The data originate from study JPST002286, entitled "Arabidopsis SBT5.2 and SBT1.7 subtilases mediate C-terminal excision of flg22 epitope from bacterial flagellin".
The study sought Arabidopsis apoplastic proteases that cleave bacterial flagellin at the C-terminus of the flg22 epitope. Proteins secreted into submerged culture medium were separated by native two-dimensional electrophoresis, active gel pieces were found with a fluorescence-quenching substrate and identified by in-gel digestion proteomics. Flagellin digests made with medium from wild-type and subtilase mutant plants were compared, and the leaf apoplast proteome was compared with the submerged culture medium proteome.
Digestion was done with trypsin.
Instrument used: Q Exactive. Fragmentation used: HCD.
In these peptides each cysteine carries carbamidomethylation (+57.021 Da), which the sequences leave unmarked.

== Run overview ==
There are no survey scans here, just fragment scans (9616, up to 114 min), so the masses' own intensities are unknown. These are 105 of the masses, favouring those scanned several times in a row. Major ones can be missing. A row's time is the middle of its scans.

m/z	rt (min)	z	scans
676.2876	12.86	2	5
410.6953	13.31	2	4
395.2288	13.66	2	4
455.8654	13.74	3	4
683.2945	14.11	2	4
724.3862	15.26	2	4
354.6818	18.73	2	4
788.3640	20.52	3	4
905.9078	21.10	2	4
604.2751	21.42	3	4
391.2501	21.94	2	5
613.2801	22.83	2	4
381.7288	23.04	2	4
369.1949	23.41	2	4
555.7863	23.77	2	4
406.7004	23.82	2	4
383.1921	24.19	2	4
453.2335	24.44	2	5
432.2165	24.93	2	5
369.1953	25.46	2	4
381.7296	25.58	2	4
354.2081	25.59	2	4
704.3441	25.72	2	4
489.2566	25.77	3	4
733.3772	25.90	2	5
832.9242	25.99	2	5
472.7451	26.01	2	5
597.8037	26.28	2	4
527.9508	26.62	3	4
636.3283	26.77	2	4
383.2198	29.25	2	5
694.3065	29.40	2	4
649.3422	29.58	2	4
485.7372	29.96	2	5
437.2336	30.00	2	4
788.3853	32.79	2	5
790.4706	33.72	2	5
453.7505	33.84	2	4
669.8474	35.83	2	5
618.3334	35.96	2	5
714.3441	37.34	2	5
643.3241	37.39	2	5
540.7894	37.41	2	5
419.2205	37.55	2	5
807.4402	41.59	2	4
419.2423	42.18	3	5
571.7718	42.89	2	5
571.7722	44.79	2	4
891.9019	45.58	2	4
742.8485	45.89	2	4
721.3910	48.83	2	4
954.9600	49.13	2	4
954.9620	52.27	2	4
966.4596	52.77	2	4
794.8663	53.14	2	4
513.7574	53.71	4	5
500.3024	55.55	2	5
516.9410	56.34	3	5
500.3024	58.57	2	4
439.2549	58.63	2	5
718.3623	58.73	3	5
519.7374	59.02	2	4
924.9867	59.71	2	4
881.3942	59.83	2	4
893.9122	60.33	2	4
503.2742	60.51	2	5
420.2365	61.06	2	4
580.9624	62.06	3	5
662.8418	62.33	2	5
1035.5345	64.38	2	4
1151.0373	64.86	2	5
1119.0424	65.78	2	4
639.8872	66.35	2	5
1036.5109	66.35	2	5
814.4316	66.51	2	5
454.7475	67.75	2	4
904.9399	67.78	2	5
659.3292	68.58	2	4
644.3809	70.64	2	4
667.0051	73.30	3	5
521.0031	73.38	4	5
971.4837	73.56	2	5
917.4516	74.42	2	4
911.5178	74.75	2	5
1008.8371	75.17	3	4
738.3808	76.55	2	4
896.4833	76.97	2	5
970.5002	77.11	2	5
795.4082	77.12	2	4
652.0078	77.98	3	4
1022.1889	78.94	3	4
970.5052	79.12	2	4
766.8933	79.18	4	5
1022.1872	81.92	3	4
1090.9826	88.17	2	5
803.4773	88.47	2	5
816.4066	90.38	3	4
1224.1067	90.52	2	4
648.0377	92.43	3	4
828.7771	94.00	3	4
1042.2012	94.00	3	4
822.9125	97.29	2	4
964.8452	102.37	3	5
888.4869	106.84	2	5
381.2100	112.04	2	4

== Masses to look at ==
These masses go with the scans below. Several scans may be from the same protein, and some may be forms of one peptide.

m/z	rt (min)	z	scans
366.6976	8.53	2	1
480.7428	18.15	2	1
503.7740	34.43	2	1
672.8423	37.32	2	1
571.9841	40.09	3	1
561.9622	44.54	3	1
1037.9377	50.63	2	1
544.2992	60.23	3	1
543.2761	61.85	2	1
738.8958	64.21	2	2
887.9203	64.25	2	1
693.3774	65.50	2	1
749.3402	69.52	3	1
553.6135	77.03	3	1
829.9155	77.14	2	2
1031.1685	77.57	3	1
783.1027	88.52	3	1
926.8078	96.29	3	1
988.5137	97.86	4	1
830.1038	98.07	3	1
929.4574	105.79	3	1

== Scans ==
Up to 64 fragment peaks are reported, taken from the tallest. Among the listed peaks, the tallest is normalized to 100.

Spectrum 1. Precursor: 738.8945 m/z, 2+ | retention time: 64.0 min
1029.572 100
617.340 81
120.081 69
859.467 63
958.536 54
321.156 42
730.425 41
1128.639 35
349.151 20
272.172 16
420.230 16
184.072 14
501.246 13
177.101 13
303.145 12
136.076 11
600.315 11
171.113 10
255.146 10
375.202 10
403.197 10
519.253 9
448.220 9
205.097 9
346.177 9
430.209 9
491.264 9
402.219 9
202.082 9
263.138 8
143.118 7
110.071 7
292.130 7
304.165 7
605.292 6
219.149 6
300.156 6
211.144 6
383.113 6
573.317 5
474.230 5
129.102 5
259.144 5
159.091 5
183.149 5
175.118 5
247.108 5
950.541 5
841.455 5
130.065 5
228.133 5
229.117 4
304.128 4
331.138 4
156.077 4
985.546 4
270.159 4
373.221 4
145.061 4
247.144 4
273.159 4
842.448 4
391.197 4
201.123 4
Peak identities: 175.118 [y1 +R], 272.172 [y2 +P], 373.221 [y3 +T], 617.340 [y5 +PF], 730.425 [y6 +I], 859.467 [y7 +E], 958.536 [y8 +V], 1029.572 [y9 +A], 1128.639 [y10 +V], 145.061 [b2 +GS], 202.082 [b3 +G], 349.151 [b4 +F], 448.220 [b5 +V], 519.253 [b6 +A], 255.146 [y2-NH3], 841.455 [y7-H2O], 184.072 [b3-H2O], 331.138 [b4-H2O], 430.209 [b5-H2O], 501.246 [b6-H2O], 600.315 [b7-H2O], 842.448 [b9-H2O], 321.156 [a4], 491.264 [a6], 143.118 [internal-VA-CO], 171.113 [internal-VA], 177.101 [internal-GF-CO], 183.149 [internal-IP-CO], 201.123 [internal-VE-CO], 205.097 [internal-GF], 211.144 [internal-IP], 219.149 [internal-FV-CO], 229.117 [internal-VE], 247.144 [internal-FV], 292.130 [internal-SGF], 300.156 [internal-AVE], 304.165 [internal-GFV], 346.177 [internal-PFT], 375.202 [internal-GFVA], 391.197 [internal-SGFV], 120.081 [imm(F)]
Possible sequences:
- GSGFVAVEIPFTPR - 0.99
Protein: Chaperone protein ClpC1, chloroplastic (CLPC1, Q9FI56, Arabidopsis thaliana) (or a close relative)

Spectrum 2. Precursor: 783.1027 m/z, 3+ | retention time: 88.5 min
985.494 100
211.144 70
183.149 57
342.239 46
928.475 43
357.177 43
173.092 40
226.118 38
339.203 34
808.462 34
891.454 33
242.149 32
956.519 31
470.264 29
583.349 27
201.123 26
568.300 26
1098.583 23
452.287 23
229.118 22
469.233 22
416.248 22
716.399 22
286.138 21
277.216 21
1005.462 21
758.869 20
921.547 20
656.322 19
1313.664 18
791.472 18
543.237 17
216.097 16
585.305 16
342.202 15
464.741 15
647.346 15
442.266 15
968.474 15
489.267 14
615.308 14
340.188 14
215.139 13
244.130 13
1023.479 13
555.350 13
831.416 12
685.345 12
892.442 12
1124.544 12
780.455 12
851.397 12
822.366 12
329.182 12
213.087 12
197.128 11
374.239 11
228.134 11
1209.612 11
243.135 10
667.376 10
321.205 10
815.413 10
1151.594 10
Peak identities: 374.239 [y3 +NLK], 489.267 [y4 +D], 716.399 [y6 +NL], 831.416 [y7 +D], 928.475 [y8 +P], 464.741 [y8++], 985.494 [y9 +G], 1098.583 [y10 +L], 1313.664 [y12 +SQ], 242.149 [b2 +LQ], 357.177 [b3 +D], 470.264 [b4 +I], 583.349 [b5 +L], 808.462 [b7 +PQ], 921.547 [b8 +I], 968.474 [y9-NH3], 1209.612 [y11-NH3], 329.182 [a3], 442.266 [a4], 555.350 [a5], 339.203 [internal-LPQ], 342.202 [internal-DIL], 452.287 [internal-ILPQ], 667.376 [internal-PQIISQ]
Possible sequences:
- LQDILPQIISQLGPDNLDNLK - 0.99
Protein: Nascent polypeptide-associated complex subunit beta (At1g73230, Q9CAT7, Arabidopsis thaliana)

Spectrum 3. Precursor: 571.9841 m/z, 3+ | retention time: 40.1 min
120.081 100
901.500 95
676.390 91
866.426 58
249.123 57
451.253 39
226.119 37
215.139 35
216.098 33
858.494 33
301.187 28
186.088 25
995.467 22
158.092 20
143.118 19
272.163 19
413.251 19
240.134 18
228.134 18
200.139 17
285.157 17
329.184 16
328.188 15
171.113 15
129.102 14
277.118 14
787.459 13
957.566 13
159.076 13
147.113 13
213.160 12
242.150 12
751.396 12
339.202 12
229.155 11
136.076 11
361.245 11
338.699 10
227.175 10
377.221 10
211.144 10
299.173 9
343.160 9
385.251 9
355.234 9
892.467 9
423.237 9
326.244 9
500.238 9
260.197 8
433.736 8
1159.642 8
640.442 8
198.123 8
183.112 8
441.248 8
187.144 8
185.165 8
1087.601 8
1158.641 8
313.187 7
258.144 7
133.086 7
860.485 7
Peak identities: 676.390 [y6], 338.699 [y6++], 901.500 [y8 +PQ], 451.253 [y8++], 1087.601 [y10 +SV], 1158.641 [y11 +A], 159.076 [b2 +TG], 216.098 [b3 +G], 329.184 [b4 +I], 158.092 [y1-NH3], 301.187 [a4], 228.134 [internal-GGI], 240.134 [internal-VAS-H2O], 258.144 [internal-VAS], 299.173 [internal-GIQ], 1159.642 [y11 M+1]
Possible sequences:
- TGGIQVASVPQPGHLPR - 0.99
Protein: Alpha-N-acetylglucosaminidase (NAGLU, Q9FNA3, Arabidopsis thaliana)
Probably mixed in: FEDENFTLK, charge 2, m/z 571.77; its peaks: 147.113 [y1], 260.197 [y2], 277.118 [b2], 361.245 [y3], 751.396 [y6], 866.426 [y7], 995.467 [y8]

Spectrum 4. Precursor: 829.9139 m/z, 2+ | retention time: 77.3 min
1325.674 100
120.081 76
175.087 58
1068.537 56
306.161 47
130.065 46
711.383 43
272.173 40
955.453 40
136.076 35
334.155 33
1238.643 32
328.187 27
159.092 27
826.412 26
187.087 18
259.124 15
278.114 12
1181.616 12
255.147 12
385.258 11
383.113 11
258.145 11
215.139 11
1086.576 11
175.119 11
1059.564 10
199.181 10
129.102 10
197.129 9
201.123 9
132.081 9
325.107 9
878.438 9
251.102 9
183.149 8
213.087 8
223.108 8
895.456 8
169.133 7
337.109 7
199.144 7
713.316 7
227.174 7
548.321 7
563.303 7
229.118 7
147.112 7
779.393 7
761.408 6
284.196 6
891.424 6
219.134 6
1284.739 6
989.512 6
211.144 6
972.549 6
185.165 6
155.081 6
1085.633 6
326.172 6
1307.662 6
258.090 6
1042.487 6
Peak identities: 175.119 [y1 +R], 272.173 [y2 +P], 385.258 [y3 +L], 548.321 [y4 +Y], 711.383 [y5 +Y], 826.412 [y6 +D], 955.453 [y7 +E], 1068.537 [y8 +L], 1181.616 [y9 +L], 1238.643 [y10 +G], 1325.674 [y11 +S], 334.155 [b2 +FW], 255.147 [y2-NH3], 1307.662 [y11-H2O], 306.161 [a2], 183.149 [internal-LP-CO], 199.181 [internal-LL-CO], 211.144 [internal-LP], 227.174 [internal-LL], 258.145 [internal-SGL], 284.196 [internal-GLL], 120.081 [imm(F)], 136.076 [imm(Y)], 159.092 [imm(W)]
Possible sequences:
- FWSGLLEDYYLPR - 0.99
Protein: Alpha-N-acetylglucosaminidase (NAGLU, Q9FNA3, Arabidopsis thaliana)

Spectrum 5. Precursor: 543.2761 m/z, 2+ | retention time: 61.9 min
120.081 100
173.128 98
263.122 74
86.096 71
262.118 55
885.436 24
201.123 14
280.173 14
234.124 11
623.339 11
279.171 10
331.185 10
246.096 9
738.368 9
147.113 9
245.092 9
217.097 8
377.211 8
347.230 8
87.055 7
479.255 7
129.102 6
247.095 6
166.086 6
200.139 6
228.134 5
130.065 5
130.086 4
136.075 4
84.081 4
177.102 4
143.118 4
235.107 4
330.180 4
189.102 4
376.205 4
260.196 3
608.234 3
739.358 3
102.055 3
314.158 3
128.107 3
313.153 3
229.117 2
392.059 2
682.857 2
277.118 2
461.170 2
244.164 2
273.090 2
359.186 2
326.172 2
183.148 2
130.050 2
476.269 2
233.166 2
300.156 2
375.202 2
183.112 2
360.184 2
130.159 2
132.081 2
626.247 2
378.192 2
Peak identities: 147.113 [y1 +K], 260.196 [y2 +I], 347.230 [y3 +S], 476.269 [y4 +E], 623.339 [y5 +F], 738.368 [y6 +D], 885.436 [y7 +F], 201.123 [b2 +SI], 129.102 [y1-H2O], 130.086 [y1-NH3], 183.112 [b2-H2O], 330.180 [b3-H2O], 173.128 [a2], 277.118 [internal-FE], 84.081 [imm(K-NH3)], 86.096 [imm(L/I)], 102.055 [imm(E)], 120.081 [imm(F)]
Possible sequences:
- SIFDFESIK - 0.90
Protein: Probable phosphoglucomutase, cytoplasmic 2 (At1g70730, Q9SGC1, Arabidopsis thaliana)

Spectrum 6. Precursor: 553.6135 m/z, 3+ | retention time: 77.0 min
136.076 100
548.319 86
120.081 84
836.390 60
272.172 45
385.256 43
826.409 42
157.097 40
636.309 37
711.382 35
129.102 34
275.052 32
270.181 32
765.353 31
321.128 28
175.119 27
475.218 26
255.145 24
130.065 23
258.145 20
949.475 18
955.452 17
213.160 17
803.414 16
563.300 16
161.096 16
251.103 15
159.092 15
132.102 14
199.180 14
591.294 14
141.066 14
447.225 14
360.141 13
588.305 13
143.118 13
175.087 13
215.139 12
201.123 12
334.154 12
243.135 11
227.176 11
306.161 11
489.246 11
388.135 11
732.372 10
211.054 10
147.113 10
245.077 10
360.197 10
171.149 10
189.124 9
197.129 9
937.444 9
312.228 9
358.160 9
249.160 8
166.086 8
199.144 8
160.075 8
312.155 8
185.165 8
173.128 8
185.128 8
Same neutral mass as scan 4, at another charge and at about the same time. The peaks in common include scan 4's b2, y1, y2, y3, y4, y5, y6 and y7.
Peak identities: 175.119 [y1 +R], 272.172 [y2 +P], 385.256 [y3 +L], 548.319 [y4 +Y], 711.382 [y5 +Y], 826.409 [y6 +D], 955.452 [y7 +E], 334.154 [b2 +FW], 591.294 [b5 +SGL], 255.145 [y2-NH3], 937.444 [y7-H2O], 306.161 [a2], 563.300 [a5], 199.180 [internal-LL-CO], 215.139 [internal-LE-CO], 227.176 [internal-LL], 243.135 [internal-LE], 245.077 [internal-ED], 258.145 [internal-SGL], 358.160 [internal-LED], 120.081 [imm(F)], 136.076 [imm(Y)], 159.092 [imm(W)]
Possible sequences:
- FWSGLLEDYYLPR - 0.99
Protein: Alpha-N-acetylglucosaminidase (NAGLU, Q9FNA3, Arabidopsis thaliana)

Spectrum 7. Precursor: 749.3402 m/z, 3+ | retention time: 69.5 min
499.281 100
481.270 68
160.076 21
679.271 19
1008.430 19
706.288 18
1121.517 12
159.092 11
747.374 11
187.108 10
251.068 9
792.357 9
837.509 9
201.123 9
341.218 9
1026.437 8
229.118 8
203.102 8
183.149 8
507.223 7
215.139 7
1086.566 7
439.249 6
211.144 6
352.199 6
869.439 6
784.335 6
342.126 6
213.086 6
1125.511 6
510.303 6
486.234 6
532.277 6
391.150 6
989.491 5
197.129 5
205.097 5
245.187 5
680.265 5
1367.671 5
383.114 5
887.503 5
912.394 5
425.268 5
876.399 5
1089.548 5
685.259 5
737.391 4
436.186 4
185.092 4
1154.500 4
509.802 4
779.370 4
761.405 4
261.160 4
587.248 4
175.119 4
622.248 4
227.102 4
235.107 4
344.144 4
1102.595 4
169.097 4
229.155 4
Peak identities: 436.186 [y3 +CEK], 507.223 [y4 +A], 622.248 [y5 +D], 679.271 [y6 +G], 792.357 [y7 +I], 1008.430 [y9 +SE], 1121.517 [y10 +I], 229.118 [b2 +LD], 344.144 [b3 +D], 784.335 [b7], 912.394 [b8 +Q], 1026.437 [b9 +N], 1125.511 [b10 +V], 201.123 [a2]
Possible sequences:
- LDDPEDVQNVISEIGDACEK - 0.99
Protein: 2-oxoglutarate (2OG) and Fe(II)-dependent oxygenase superfamily protein (2-OXOGLUTARATE, Q9LJ65, Arabidopsis thaliana)

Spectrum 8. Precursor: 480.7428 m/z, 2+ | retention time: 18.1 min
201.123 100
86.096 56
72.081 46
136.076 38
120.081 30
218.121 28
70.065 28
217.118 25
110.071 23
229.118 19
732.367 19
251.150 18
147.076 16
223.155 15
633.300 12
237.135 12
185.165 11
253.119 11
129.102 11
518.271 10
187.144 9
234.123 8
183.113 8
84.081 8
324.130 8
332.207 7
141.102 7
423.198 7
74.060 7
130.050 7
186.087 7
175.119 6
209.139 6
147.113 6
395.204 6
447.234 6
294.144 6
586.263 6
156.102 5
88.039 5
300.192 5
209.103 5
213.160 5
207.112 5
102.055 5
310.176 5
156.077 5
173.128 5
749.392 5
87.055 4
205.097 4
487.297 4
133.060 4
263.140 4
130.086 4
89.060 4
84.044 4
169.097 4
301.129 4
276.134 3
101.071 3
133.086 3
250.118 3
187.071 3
Peak identities: 147.113 [y1 +K], 310.176 [y2 +Y], 447.234 [y3 +H], 518.271 [y4 +A], 633.300 [y5 +D], 732.367 [y6 +V], 229.118 [b2 +DI], 129.102 [y1-H2O], 130.086 [y1-NH3], 88.039 [a1], 201.123 [a2], 300.192 [a3], 185.165 [internal-IV-CO], 187.071 [internal-DA], 209.103 [internal-AH], 213.160 [internal-IV], 301.129 [internal-HY], 324.130 [internal-DAH], 423.198 [internal-VDAH], 72.081 [imm(V)], 84.081 [imm(K-NH3)], 86.096 [imm(L/I)], 110.071 [imm(H)], 136.076 [imm(Y)]
Possible sequences:
- DIVDAHYK - 0.99
Protein: Glutamine synthetase cytosolic isozyme 1-2 (GLN1-2, Q8LCE1, Arabidopsis thaliana) (or a close relative)

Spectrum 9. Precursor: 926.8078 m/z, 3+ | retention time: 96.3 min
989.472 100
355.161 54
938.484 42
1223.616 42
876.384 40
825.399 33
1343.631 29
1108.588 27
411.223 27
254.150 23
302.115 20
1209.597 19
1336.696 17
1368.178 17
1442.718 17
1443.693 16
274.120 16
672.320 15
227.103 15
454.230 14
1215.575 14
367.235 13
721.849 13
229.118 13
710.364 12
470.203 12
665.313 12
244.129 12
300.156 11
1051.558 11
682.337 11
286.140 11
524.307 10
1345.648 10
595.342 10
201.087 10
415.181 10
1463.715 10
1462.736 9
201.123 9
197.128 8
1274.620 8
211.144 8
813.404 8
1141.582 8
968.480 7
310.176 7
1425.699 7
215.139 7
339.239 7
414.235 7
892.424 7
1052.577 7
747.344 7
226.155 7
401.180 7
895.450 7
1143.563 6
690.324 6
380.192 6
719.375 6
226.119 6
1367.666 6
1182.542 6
Peak identities: 310.176 [y2 +YK], 411.223 [y3 +T], 524.307 [y4 +I], 595.342 [y5 +A], 710.364 [y6 +D], 825.399 [y7 +D], 938.484 [y8 +I], 1051.558 [y9 +L], 1108.588 [y10 +G], 1223.616 [y11 +D], 1336.696 [y12 +I], 201.087 [b2 +AE], 300.156 [b3 +V], 747.344 [b6 +YFH], 876.384 [b7 +E], 989.472 [b8 +I], 1215.575 [b10 +PE], 1343.631 [b11 +Q], 672.320 [b11++], 721.849 [b12++ +V], 1345.648 [y23-NH3++], 197.128 [internal-IT-H2O], 201.123 [internal-EV-CO], 211.144 [internal-IP], 215.139 [internal-IT], 227.103 [internal-PE], 229.118 [internal-EV], 286.140 [internal-IDG], 355.161 [internal-PEQ], 380.192 [internal-HEI], 415.181 [internal-IDDA], 454.230 [internal-PEQV], 682.337 [internal-PEQVID]
Possible sequences:
- AEVYFHEIPEQVIDGLIDDAITYK - 0.90
Protein: Maf-like protein (At5g66550, A0A1P8BDL4, Arabidopsis thaliana)

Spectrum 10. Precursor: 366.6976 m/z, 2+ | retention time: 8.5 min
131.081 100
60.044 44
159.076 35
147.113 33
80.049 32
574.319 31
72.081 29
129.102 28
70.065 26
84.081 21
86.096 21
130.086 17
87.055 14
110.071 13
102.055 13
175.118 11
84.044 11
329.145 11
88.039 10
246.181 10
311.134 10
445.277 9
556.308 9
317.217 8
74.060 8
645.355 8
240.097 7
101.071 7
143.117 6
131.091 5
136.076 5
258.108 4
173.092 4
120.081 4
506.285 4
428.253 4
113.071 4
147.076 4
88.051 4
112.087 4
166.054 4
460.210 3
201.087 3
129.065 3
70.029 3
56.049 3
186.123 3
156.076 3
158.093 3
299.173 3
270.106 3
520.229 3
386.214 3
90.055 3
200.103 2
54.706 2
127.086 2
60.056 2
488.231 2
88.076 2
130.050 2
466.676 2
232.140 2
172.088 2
Peak identities: 147.113 [y1 +K], 246.181 [y2 +V], 317.217 [y3 +A], 445.277 [y4 +Q], 574.319 [y5 +E], 645.355 [y6 +A], 159.076 [b2 +SA], 129.102 [y1-H2O], 130.086 [y1-NH3], 428.253 [y4-NH3], 556.308 [y5-H2O], 270.106 [b3-H2O], 60.044 [a1], 131.081 [a2], 173.092 [internal-AE-CO], 200.103 [internal-QA], 201.087 [internal-AE], 240.097 [internal-EQ-H2O], 258.108 [internal-EQ], 299.173 [internal-QAV], 311.134 [internal-AEQ-H2O], 329.145 [internal-AEQ], 72.081 [imm(V)], 84.044 [imm(E-H2O)], 84.081 [imm(K-NH3)], 101.071 [imm(Q)], 102.055 [imm(E)]
Possible sequences:
- SAEQAVK - 0.99
Protein: Monodehydroascorbate reductase 2 (MDAR2, Q93WJ8, Arabidopsis thaliana) (or a close relative)

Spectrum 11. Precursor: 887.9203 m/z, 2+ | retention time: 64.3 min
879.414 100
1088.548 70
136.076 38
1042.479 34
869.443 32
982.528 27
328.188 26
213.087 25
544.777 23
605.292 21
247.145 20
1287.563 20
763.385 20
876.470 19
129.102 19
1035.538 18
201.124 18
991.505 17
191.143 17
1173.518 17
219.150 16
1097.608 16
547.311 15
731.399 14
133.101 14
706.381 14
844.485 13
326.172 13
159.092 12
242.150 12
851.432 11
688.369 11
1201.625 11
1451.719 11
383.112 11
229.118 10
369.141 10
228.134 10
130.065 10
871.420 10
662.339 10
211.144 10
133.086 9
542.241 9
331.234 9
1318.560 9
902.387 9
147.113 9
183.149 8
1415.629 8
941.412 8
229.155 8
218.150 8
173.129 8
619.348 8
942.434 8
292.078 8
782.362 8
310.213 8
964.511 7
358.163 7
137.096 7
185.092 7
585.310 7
Peak identities: 782.362 [y8], 879.414 [y9 +P], 1042.479 [y10 +Y], 1173.518 [y11 +M], 1287.563 [y12 +N], 1415.629 [y13 +Q], 247.145 [b2 +VF], 585.310 [b5-NH3], 219.150 [a2], 136.076 [imm(Y)]
Possible sequences:
- VFLQNMYPGFSGAMGR - 0.90
Protein: Lectin-like protein (LLP, Q9LZF5, Arabidopsis thaliana)

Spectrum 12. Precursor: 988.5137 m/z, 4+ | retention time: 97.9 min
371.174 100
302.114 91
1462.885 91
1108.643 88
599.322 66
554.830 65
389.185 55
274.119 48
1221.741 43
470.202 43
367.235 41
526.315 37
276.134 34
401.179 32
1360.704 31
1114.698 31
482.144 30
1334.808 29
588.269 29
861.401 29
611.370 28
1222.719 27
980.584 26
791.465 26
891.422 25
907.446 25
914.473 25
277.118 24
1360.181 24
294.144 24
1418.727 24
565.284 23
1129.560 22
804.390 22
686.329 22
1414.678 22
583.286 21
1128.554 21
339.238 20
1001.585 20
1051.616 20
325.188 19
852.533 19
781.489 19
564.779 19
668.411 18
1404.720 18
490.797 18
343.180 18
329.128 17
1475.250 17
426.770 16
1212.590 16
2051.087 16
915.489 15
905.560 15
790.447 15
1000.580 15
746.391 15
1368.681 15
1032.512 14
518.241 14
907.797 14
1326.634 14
Peak identities: nothing assigned
Possible sequences: no reliable match

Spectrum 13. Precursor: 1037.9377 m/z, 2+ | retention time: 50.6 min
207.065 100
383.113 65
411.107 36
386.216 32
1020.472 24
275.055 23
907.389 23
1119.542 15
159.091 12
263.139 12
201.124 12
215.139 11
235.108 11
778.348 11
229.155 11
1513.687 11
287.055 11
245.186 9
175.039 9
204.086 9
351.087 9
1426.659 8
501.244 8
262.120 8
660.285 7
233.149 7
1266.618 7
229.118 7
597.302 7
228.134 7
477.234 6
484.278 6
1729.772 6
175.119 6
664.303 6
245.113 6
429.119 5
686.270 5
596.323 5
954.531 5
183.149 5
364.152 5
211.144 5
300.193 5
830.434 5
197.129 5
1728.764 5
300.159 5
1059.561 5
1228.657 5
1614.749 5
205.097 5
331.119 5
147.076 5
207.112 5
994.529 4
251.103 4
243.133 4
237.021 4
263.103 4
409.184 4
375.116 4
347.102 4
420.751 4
Peak identities: 175.119 [y1 +R], 386.216 [y4 +GPG], 501.244 [y5 +D], 664.303 [y6 +Y], 778.348 [y7 +N], 907.389 [y8 +E], 1020.472 [y9 +I], 1119.542 [y10 +V], 1266.618 [y11 +F], 1426.659 [y12 +C], 1513.687 [y13 +S], 1614.749 [y14 +T], 1728.764 [y16 +GG], 347.102 [b3 +DAC], 1729.772 [y16 M+1]
Possible sequences:
- DACGGTSCFVIENYDGPGR - 0.99
Protein: Alpha-N-acetylglucosaminidase (NAGLU, Q9FNA3, Arabidopsis thaliana)

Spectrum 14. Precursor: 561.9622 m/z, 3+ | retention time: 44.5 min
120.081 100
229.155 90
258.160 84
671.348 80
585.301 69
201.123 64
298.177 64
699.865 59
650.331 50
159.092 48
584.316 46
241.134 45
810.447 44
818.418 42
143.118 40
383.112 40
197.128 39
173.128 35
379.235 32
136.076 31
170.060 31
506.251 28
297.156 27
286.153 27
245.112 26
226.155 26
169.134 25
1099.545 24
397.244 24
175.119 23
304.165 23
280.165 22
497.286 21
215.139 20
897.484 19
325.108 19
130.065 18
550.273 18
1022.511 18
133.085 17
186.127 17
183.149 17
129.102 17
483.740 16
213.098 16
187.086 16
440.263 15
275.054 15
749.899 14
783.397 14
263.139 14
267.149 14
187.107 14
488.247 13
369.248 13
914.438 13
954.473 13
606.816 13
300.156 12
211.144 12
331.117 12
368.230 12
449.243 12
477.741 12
Peak identities: 175.119 [y1 +R], 304.165 [y2 +E], 488.247 [y4 +PS], 585.301 [y5 +P], 810.447 [y7 +PK], 897.484 [y8 +S], 449.243 [y8++], 1099.545 [y10 +SD], 550.273 [y10++], 606.816 [y11++ +I], 650.331 [y12++ +S], 699.865 [y13++ +V], 286.153 [b2 +WV], 258.160 [a2], 159.092 [imm(W)]
Possible sequences:
- WVVSISDSPKPPSER - 0.99
Protein: 6-phosphogluconolactonase 3, chloroplastic (PGL3, Q84WW2, Arabidopsis thaliana)
Probably mixed in: VGFFSSGPPAR, charge 2, m/z 561.29; its peaks: 440.263 [y4], 497.286 [y5], 584.316 [y6], 671.348 [y7], 818.418 [y8], 1022.511 [y10]

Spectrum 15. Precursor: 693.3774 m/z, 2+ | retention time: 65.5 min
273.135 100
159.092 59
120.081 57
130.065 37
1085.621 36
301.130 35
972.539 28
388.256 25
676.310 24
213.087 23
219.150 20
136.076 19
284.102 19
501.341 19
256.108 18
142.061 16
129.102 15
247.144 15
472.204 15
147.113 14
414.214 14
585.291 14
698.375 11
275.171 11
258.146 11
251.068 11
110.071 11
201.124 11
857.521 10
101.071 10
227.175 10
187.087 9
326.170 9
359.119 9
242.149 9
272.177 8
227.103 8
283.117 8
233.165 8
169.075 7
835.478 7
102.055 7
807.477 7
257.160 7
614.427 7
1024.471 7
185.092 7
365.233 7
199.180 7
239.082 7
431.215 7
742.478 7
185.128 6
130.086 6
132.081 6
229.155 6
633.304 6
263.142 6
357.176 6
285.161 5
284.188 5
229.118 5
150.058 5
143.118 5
Peak identities: 147.113 [y1 +K], 275.171 [y2 +Q], 388.256 [y3 +L], 501.341 [y4 +L], 614.427 [y5 +L], 742.478 [y6 +Q], 972.539 [y8 +DD], 1085.621 [y9 +L], 301.130 [b2 +NW], 414.214 [b3 +L], 129.102 [y1-H2O], 130.086 [y1-NH3], 257.160 [y2-H2O], 258.146 [y2-NH3], 283.117 [b2-H2O], 284.102 [b2-NH3], 273.135 [a2], 199.180 [internal-LL-CO], 201.124 [internal-LD-CO], 227.175 [internal-LL], 229.118 [internal-LD], 242.149 [internal-QL], 357.176 [internal-DQL], 359.119 [internal-DDQ], 472.204 [internal-LDDQ], 101.071 [imm(Q)], 159.092 [imm(W)]
Possible sequences:
- NWLDDQLLLQK - 0.99
Protein: Alpha-N-acetylglucosaminidase (NAGLU, Q9FNA3, Arabidopsis thaliana)

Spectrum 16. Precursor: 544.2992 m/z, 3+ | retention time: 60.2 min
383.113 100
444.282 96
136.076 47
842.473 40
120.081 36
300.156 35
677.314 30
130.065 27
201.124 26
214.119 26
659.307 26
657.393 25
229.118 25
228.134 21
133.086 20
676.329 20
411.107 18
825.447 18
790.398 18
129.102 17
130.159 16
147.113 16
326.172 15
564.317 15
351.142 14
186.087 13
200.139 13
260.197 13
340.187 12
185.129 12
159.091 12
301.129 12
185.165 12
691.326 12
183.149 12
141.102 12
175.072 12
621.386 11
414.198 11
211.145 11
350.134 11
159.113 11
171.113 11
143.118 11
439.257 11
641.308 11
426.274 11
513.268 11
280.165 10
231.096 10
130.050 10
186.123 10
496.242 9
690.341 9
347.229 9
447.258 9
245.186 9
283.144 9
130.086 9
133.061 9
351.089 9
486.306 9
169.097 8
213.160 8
Peak identities: 147.113 [y1 +K], 260.197 [y2 +L], 347.229 [y3 +S], 444.282 [y4 +P], 657.393 [y6 +NV], 842.473 [y8 +GQ], 214.119 [b2 +VN], 513.268 [b5 +LGE], 676.329 [b6 +Y], 129.102 [y1-H2O], 130.086 [y1-NH3], 426.274 [y4-H2O], 825.447 [y8-NH3], 496.242 [b5-NH3], 659.307 [b6-NH3], 186.123 [a2], 300.156 [internal-LGE], 350.134 [internal-GEY], 414.198 [internal-NLGE], 136.076 [imm(Y)]
Possible sequences:
- VNLGEYIGQNVPSLK - 0.99
Protein: Amidase 1 (AMI1, Q9FR37, Arabidopsis thaliana)

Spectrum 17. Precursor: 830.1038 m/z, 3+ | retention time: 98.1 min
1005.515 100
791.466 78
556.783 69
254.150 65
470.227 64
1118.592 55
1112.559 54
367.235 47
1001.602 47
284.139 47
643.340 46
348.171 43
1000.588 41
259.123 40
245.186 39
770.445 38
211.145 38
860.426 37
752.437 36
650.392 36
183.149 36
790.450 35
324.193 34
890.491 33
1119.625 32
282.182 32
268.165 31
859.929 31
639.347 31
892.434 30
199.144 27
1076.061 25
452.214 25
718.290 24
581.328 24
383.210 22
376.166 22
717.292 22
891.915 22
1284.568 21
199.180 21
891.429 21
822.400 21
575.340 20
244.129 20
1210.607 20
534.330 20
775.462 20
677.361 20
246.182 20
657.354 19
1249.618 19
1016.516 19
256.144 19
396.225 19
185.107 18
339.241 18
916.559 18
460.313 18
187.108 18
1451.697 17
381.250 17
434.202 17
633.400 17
Peak identities: 246.182 [y2 +VK], 460.313 [y4 +TI], 575.340 [y5 +D], 775.462 [y7 +TV], 890.491 [y8 +D], 1005.515 [y9 +D], 1118.592 [y10 +I], 1249.618 [y11 +M], 1451.697 [y13 +SD], 859.929 [y16++ +PGL], 657.354 [b8], 770.445 [b9 +I], 639.347 [b8-H2O], 752.437 [b9-H2O], 268.165 [internal-IPG], 282.182 [internal-AIP], 381.250 [internal-IPGL], 470.227 [internal-PGLSD], 860.426 [y16++ M+1]
Possible sequences:
- AVGGSLTAIPGLSDMIDDTVDTIVK - 0.90
Protein: Calcium-dependent lipid-binding protein (CLB, Q9LEX1, Arabidopsis thaliana)

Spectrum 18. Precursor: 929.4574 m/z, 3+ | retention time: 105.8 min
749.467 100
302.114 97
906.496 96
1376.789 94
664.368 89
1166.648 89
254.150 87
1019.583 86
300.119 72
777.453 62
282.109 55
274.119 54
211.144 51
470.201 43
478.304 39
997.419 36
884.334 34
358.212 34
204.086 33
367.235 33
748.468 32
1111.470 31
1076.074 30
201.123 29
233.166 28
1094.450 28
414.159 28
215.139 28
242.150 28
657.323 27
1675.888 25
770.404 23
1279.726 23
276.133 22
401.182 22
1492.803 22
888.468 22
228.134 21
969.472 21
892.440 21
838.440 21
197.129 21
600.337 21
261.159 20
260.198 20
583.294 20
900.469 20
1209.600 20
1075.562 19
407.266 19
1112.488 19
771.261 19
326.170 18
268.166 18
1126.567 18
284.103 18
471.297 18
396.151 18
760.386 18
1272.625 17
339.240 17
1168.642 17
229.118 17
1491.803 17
Peak identities: 260.198 [y2 +IK], 407.266 [y3 +F], 478.304 [y4 +A], 664.368 [y6 +GE], 777.453 [y7 +I], 906.496 [y8 +E], 1019.583 [y9 +I], 1166.648 [y10 +F], 1279.726 [y11 +L], 1376.789 [y12 +P], 1491.803 [y13 +D], 1675.888 [y15 +PS], 771.261 [b5], 884.334 [b6 +L], 997.419 [b7 +L], 1111.470 [b8 +N], 1094.450 [b8-NH3], 282.109 [internal-PSD-H2O], 300.119 [internal-PSD], 326.170 [internal-DPL], 358.212 [internal-PLF], 471.297 [internal-PLFI], 600.337 [internal-PLFIE], 657.323 [internal-PSDPLF], 1492.803 [y13 M+1]
Possible sequences:
- WCCTYLLNPSDPLFIEIGEAFIK - 0.99
Protein: Alpha-N-acetylglucosaminidase (NAGLU, Q9FNA3, Arabidopsis thaliana)

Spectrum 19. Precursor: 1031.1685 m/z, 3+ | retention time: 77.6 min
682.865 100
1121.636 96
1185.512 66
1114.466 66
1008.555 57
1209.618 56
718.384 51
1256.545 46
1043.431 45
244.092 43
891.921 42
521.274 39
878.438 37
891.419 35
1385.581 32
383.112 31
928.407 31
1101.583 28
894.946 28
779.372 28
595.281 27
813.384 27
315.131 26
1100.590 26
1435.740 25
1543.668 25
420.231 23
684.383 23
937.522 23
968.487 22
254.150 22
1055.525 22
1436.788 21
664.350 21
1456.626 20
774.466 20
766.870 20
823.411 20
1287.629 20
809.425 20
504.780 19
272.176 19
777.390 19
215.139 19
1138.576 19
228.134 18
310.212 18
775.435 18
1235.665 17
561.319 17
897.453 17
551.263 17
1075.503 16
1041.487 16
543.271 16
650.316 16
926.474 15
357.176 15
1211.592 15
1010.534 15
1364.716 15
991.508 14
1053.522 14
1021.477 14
Peak identities: 420.231 [y3 +CLK], 521.274 [y4 +T], 650.316 [y5 +E], 813.384 [y6 +Y], 928.407 [y7 +D], 1043.431 [y8 +D], 1114.466 [y9 +A], 1185.512 [y10 +A], 1256.545 [y11 +A], 1385.581 [y12 +E], 1456.626 [y13 +A], 1543.668 [y14 +S], 310.212 [b3 +VPI], 774.466 [b8], 937.522 [b9 +Y], 1008.555 [b10 +A], 1121.636 [b11 +I], 1235.665 [b12 +N], 1364.716 [b13 +E], 1435.740 [b14 +A], 991.508 [b10-NH3], 315.131 [internal-NEA], 357.176 [internal-INE]
Possible sequences:
- VPIPPGNVYAINEALSAEAAADDYETCLK - 0.98
Protein: 6-phosphogluconolactonase 3, chloroplastic (PGL3, Q84WW2, Arabidopsis thaliana)

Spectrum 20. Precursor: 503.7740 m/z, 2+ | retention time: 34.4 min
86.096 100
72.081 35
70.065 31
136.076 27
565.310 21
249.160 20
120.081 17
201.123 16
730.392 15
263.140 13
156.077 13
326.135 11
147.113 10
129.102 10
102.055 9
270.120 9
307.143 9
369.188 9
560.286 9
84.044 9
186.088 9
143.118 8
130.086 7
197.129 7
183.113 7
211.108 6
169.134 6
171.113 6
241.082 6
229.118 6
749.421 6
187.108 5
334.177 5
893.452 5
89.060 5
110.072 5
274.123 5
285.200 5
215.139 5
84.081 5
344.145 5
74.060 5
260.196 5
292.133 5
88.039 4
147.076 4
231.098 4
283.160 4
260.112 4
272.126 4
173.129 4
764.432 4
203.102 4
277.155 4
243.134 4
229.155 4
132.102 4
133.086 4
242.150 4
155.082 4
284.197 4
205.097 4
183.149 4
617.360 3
Peak identities: 147.113 [y1 +K], 307.143 [y2 +C], 560.286 [y5 +GPV], 730.392 [y7 +GL], 893.452 [y8 +Y], 277.155 [b2 +IY], 334.177 [b3 +G], 129.102 [y1-H2O], 130.086 [y1-NH3], 249.160 [a2], 143.118 [internal-GL-CO], 155.082 [internal-GP], 169.134 [internal-PV-CO], 171.113 [internal-GL], 197.129 [internal-PV], 70.065 [imm(P)], 72.081 [imm(V)], 84.081 [imm(K-NH3)], 86.096 [imm(L/I)], 136.076 [imm(Y)]
Possible sequences:
- IYGLGPVCK - 0.99
Protein: Flavone 3'-O-methyltransferase 1 (OMT1, Q9FK25, Arabidopsis thaliana)

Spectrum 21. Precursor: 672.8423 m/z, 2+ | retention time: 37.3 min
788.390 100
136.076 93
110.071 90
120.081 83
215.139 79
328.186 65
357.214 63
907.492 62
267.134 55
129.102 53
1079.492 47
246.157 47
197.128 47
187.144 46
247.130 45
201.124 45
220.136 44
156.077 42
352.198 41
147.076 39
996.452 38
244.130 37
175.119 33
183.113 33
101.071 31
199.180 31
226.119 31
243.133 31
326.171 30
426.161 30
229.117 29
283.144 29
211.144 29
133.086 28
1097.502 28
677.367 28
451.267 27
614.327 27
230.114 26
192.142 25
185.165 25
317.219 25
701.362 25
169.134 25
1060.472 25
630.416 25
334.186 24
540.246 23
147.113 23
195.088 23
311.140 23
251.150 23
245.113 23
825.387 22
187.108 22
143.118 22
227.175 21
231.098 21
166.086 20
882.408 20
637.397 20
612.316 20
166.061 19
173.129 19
Peak identities: 175.119 [y1 +R], 246.157 [y2 +A], 614.327 [y6], 701.362 [y7 +S], 788.390 [b9], 101.071 [a2]
Possible sequences:
- GALDSISSGPVDAR - 0.80
Protein: Alpha-N-acetylglucosaminidase (NAGLU, Q9FNA3, Arabidopsis thaliana), if the peptide is right

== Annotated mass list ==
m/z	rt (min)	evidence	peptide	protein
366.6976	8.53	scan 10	SAEQAVK	MDAR2 (or a close relative)
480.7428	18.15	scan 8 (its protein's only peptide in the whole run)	DIVDAHYK	GLN1-2 (or a close relative) (rests on one peptide)
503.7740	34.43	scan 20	IYGLGPVCK	OMT1
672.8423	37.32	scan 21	GALDSISSGPVDAR (uncertain)	NAGLU, if the peptide is right
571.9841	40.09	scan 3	TGGIQVASVPQPGHLPR	NAGLU
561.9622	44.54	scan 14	WVVSISDSPKPPSER	PGL3
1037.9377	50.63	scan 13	DACGGTSCFVIENYDGPGR	NAGLU
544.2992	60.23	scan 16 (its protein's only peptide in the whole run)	VNLGEYIGQNVPSLK	AMI1 (rests on one peptide)
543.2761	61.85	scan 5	SIFDFESIK	At1g70730
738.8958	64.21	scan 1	GSGFVAVEIPFTPR	CLPC1 (or a close relative)
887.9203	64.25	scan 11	VFLQNMYPGFSGAMGR	LLP
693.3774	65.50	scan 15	NWLDDQLLLQK	NAGLU
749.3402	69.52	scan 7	LDDPEDVQNVISEIGDACEK	2-OXOGLUTARATE
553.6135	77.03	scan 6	FWSGLLEDYYLPR	NAGLU
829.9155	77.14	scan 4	FWSGLLEDYYLPR	NAGLU
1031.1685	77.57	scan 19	VPIPPGNVYAINEALSAEAAADDYETCLK	PGL3
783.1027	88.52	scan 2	LQDILPQIISQLGPDNLDNLK	At1g73230
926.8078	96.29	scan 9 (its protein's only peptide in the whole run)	AEVYFHEIPEQVIDGLIDDAITYK	Maf-like protein (A0A1P8BDL4) (rests on one peptide)
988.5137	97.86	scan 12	unassigned	-
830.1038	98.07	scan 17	AVGGSLTAIPGLSDMIDDTVDTIVK	CLB
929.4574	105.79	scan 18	WCCTYLLNPSDPLFIEIGEAFIK	NAGLU

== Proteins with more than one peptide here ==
- Scans 3, 4, 6, 13, 15 and 18: 5 peptides of Alpha-N-acetylglucosaminidase (NAGLU, Q9FNA3, Arabidopsis thaliana). These scans cover residues 72-90, 126-142, 244-254, 304-326 and 731-743 of its 806 residues. Scan 21 may belong here too.
- Scans 14 and 19: 2 peptides of 6-phosphogluconolactonase 3, chloroplastic (PGL3, Q84WW2, Arabidopsis thaliana). These scans cover residues 174-202 and 250-264 of its 325 residues.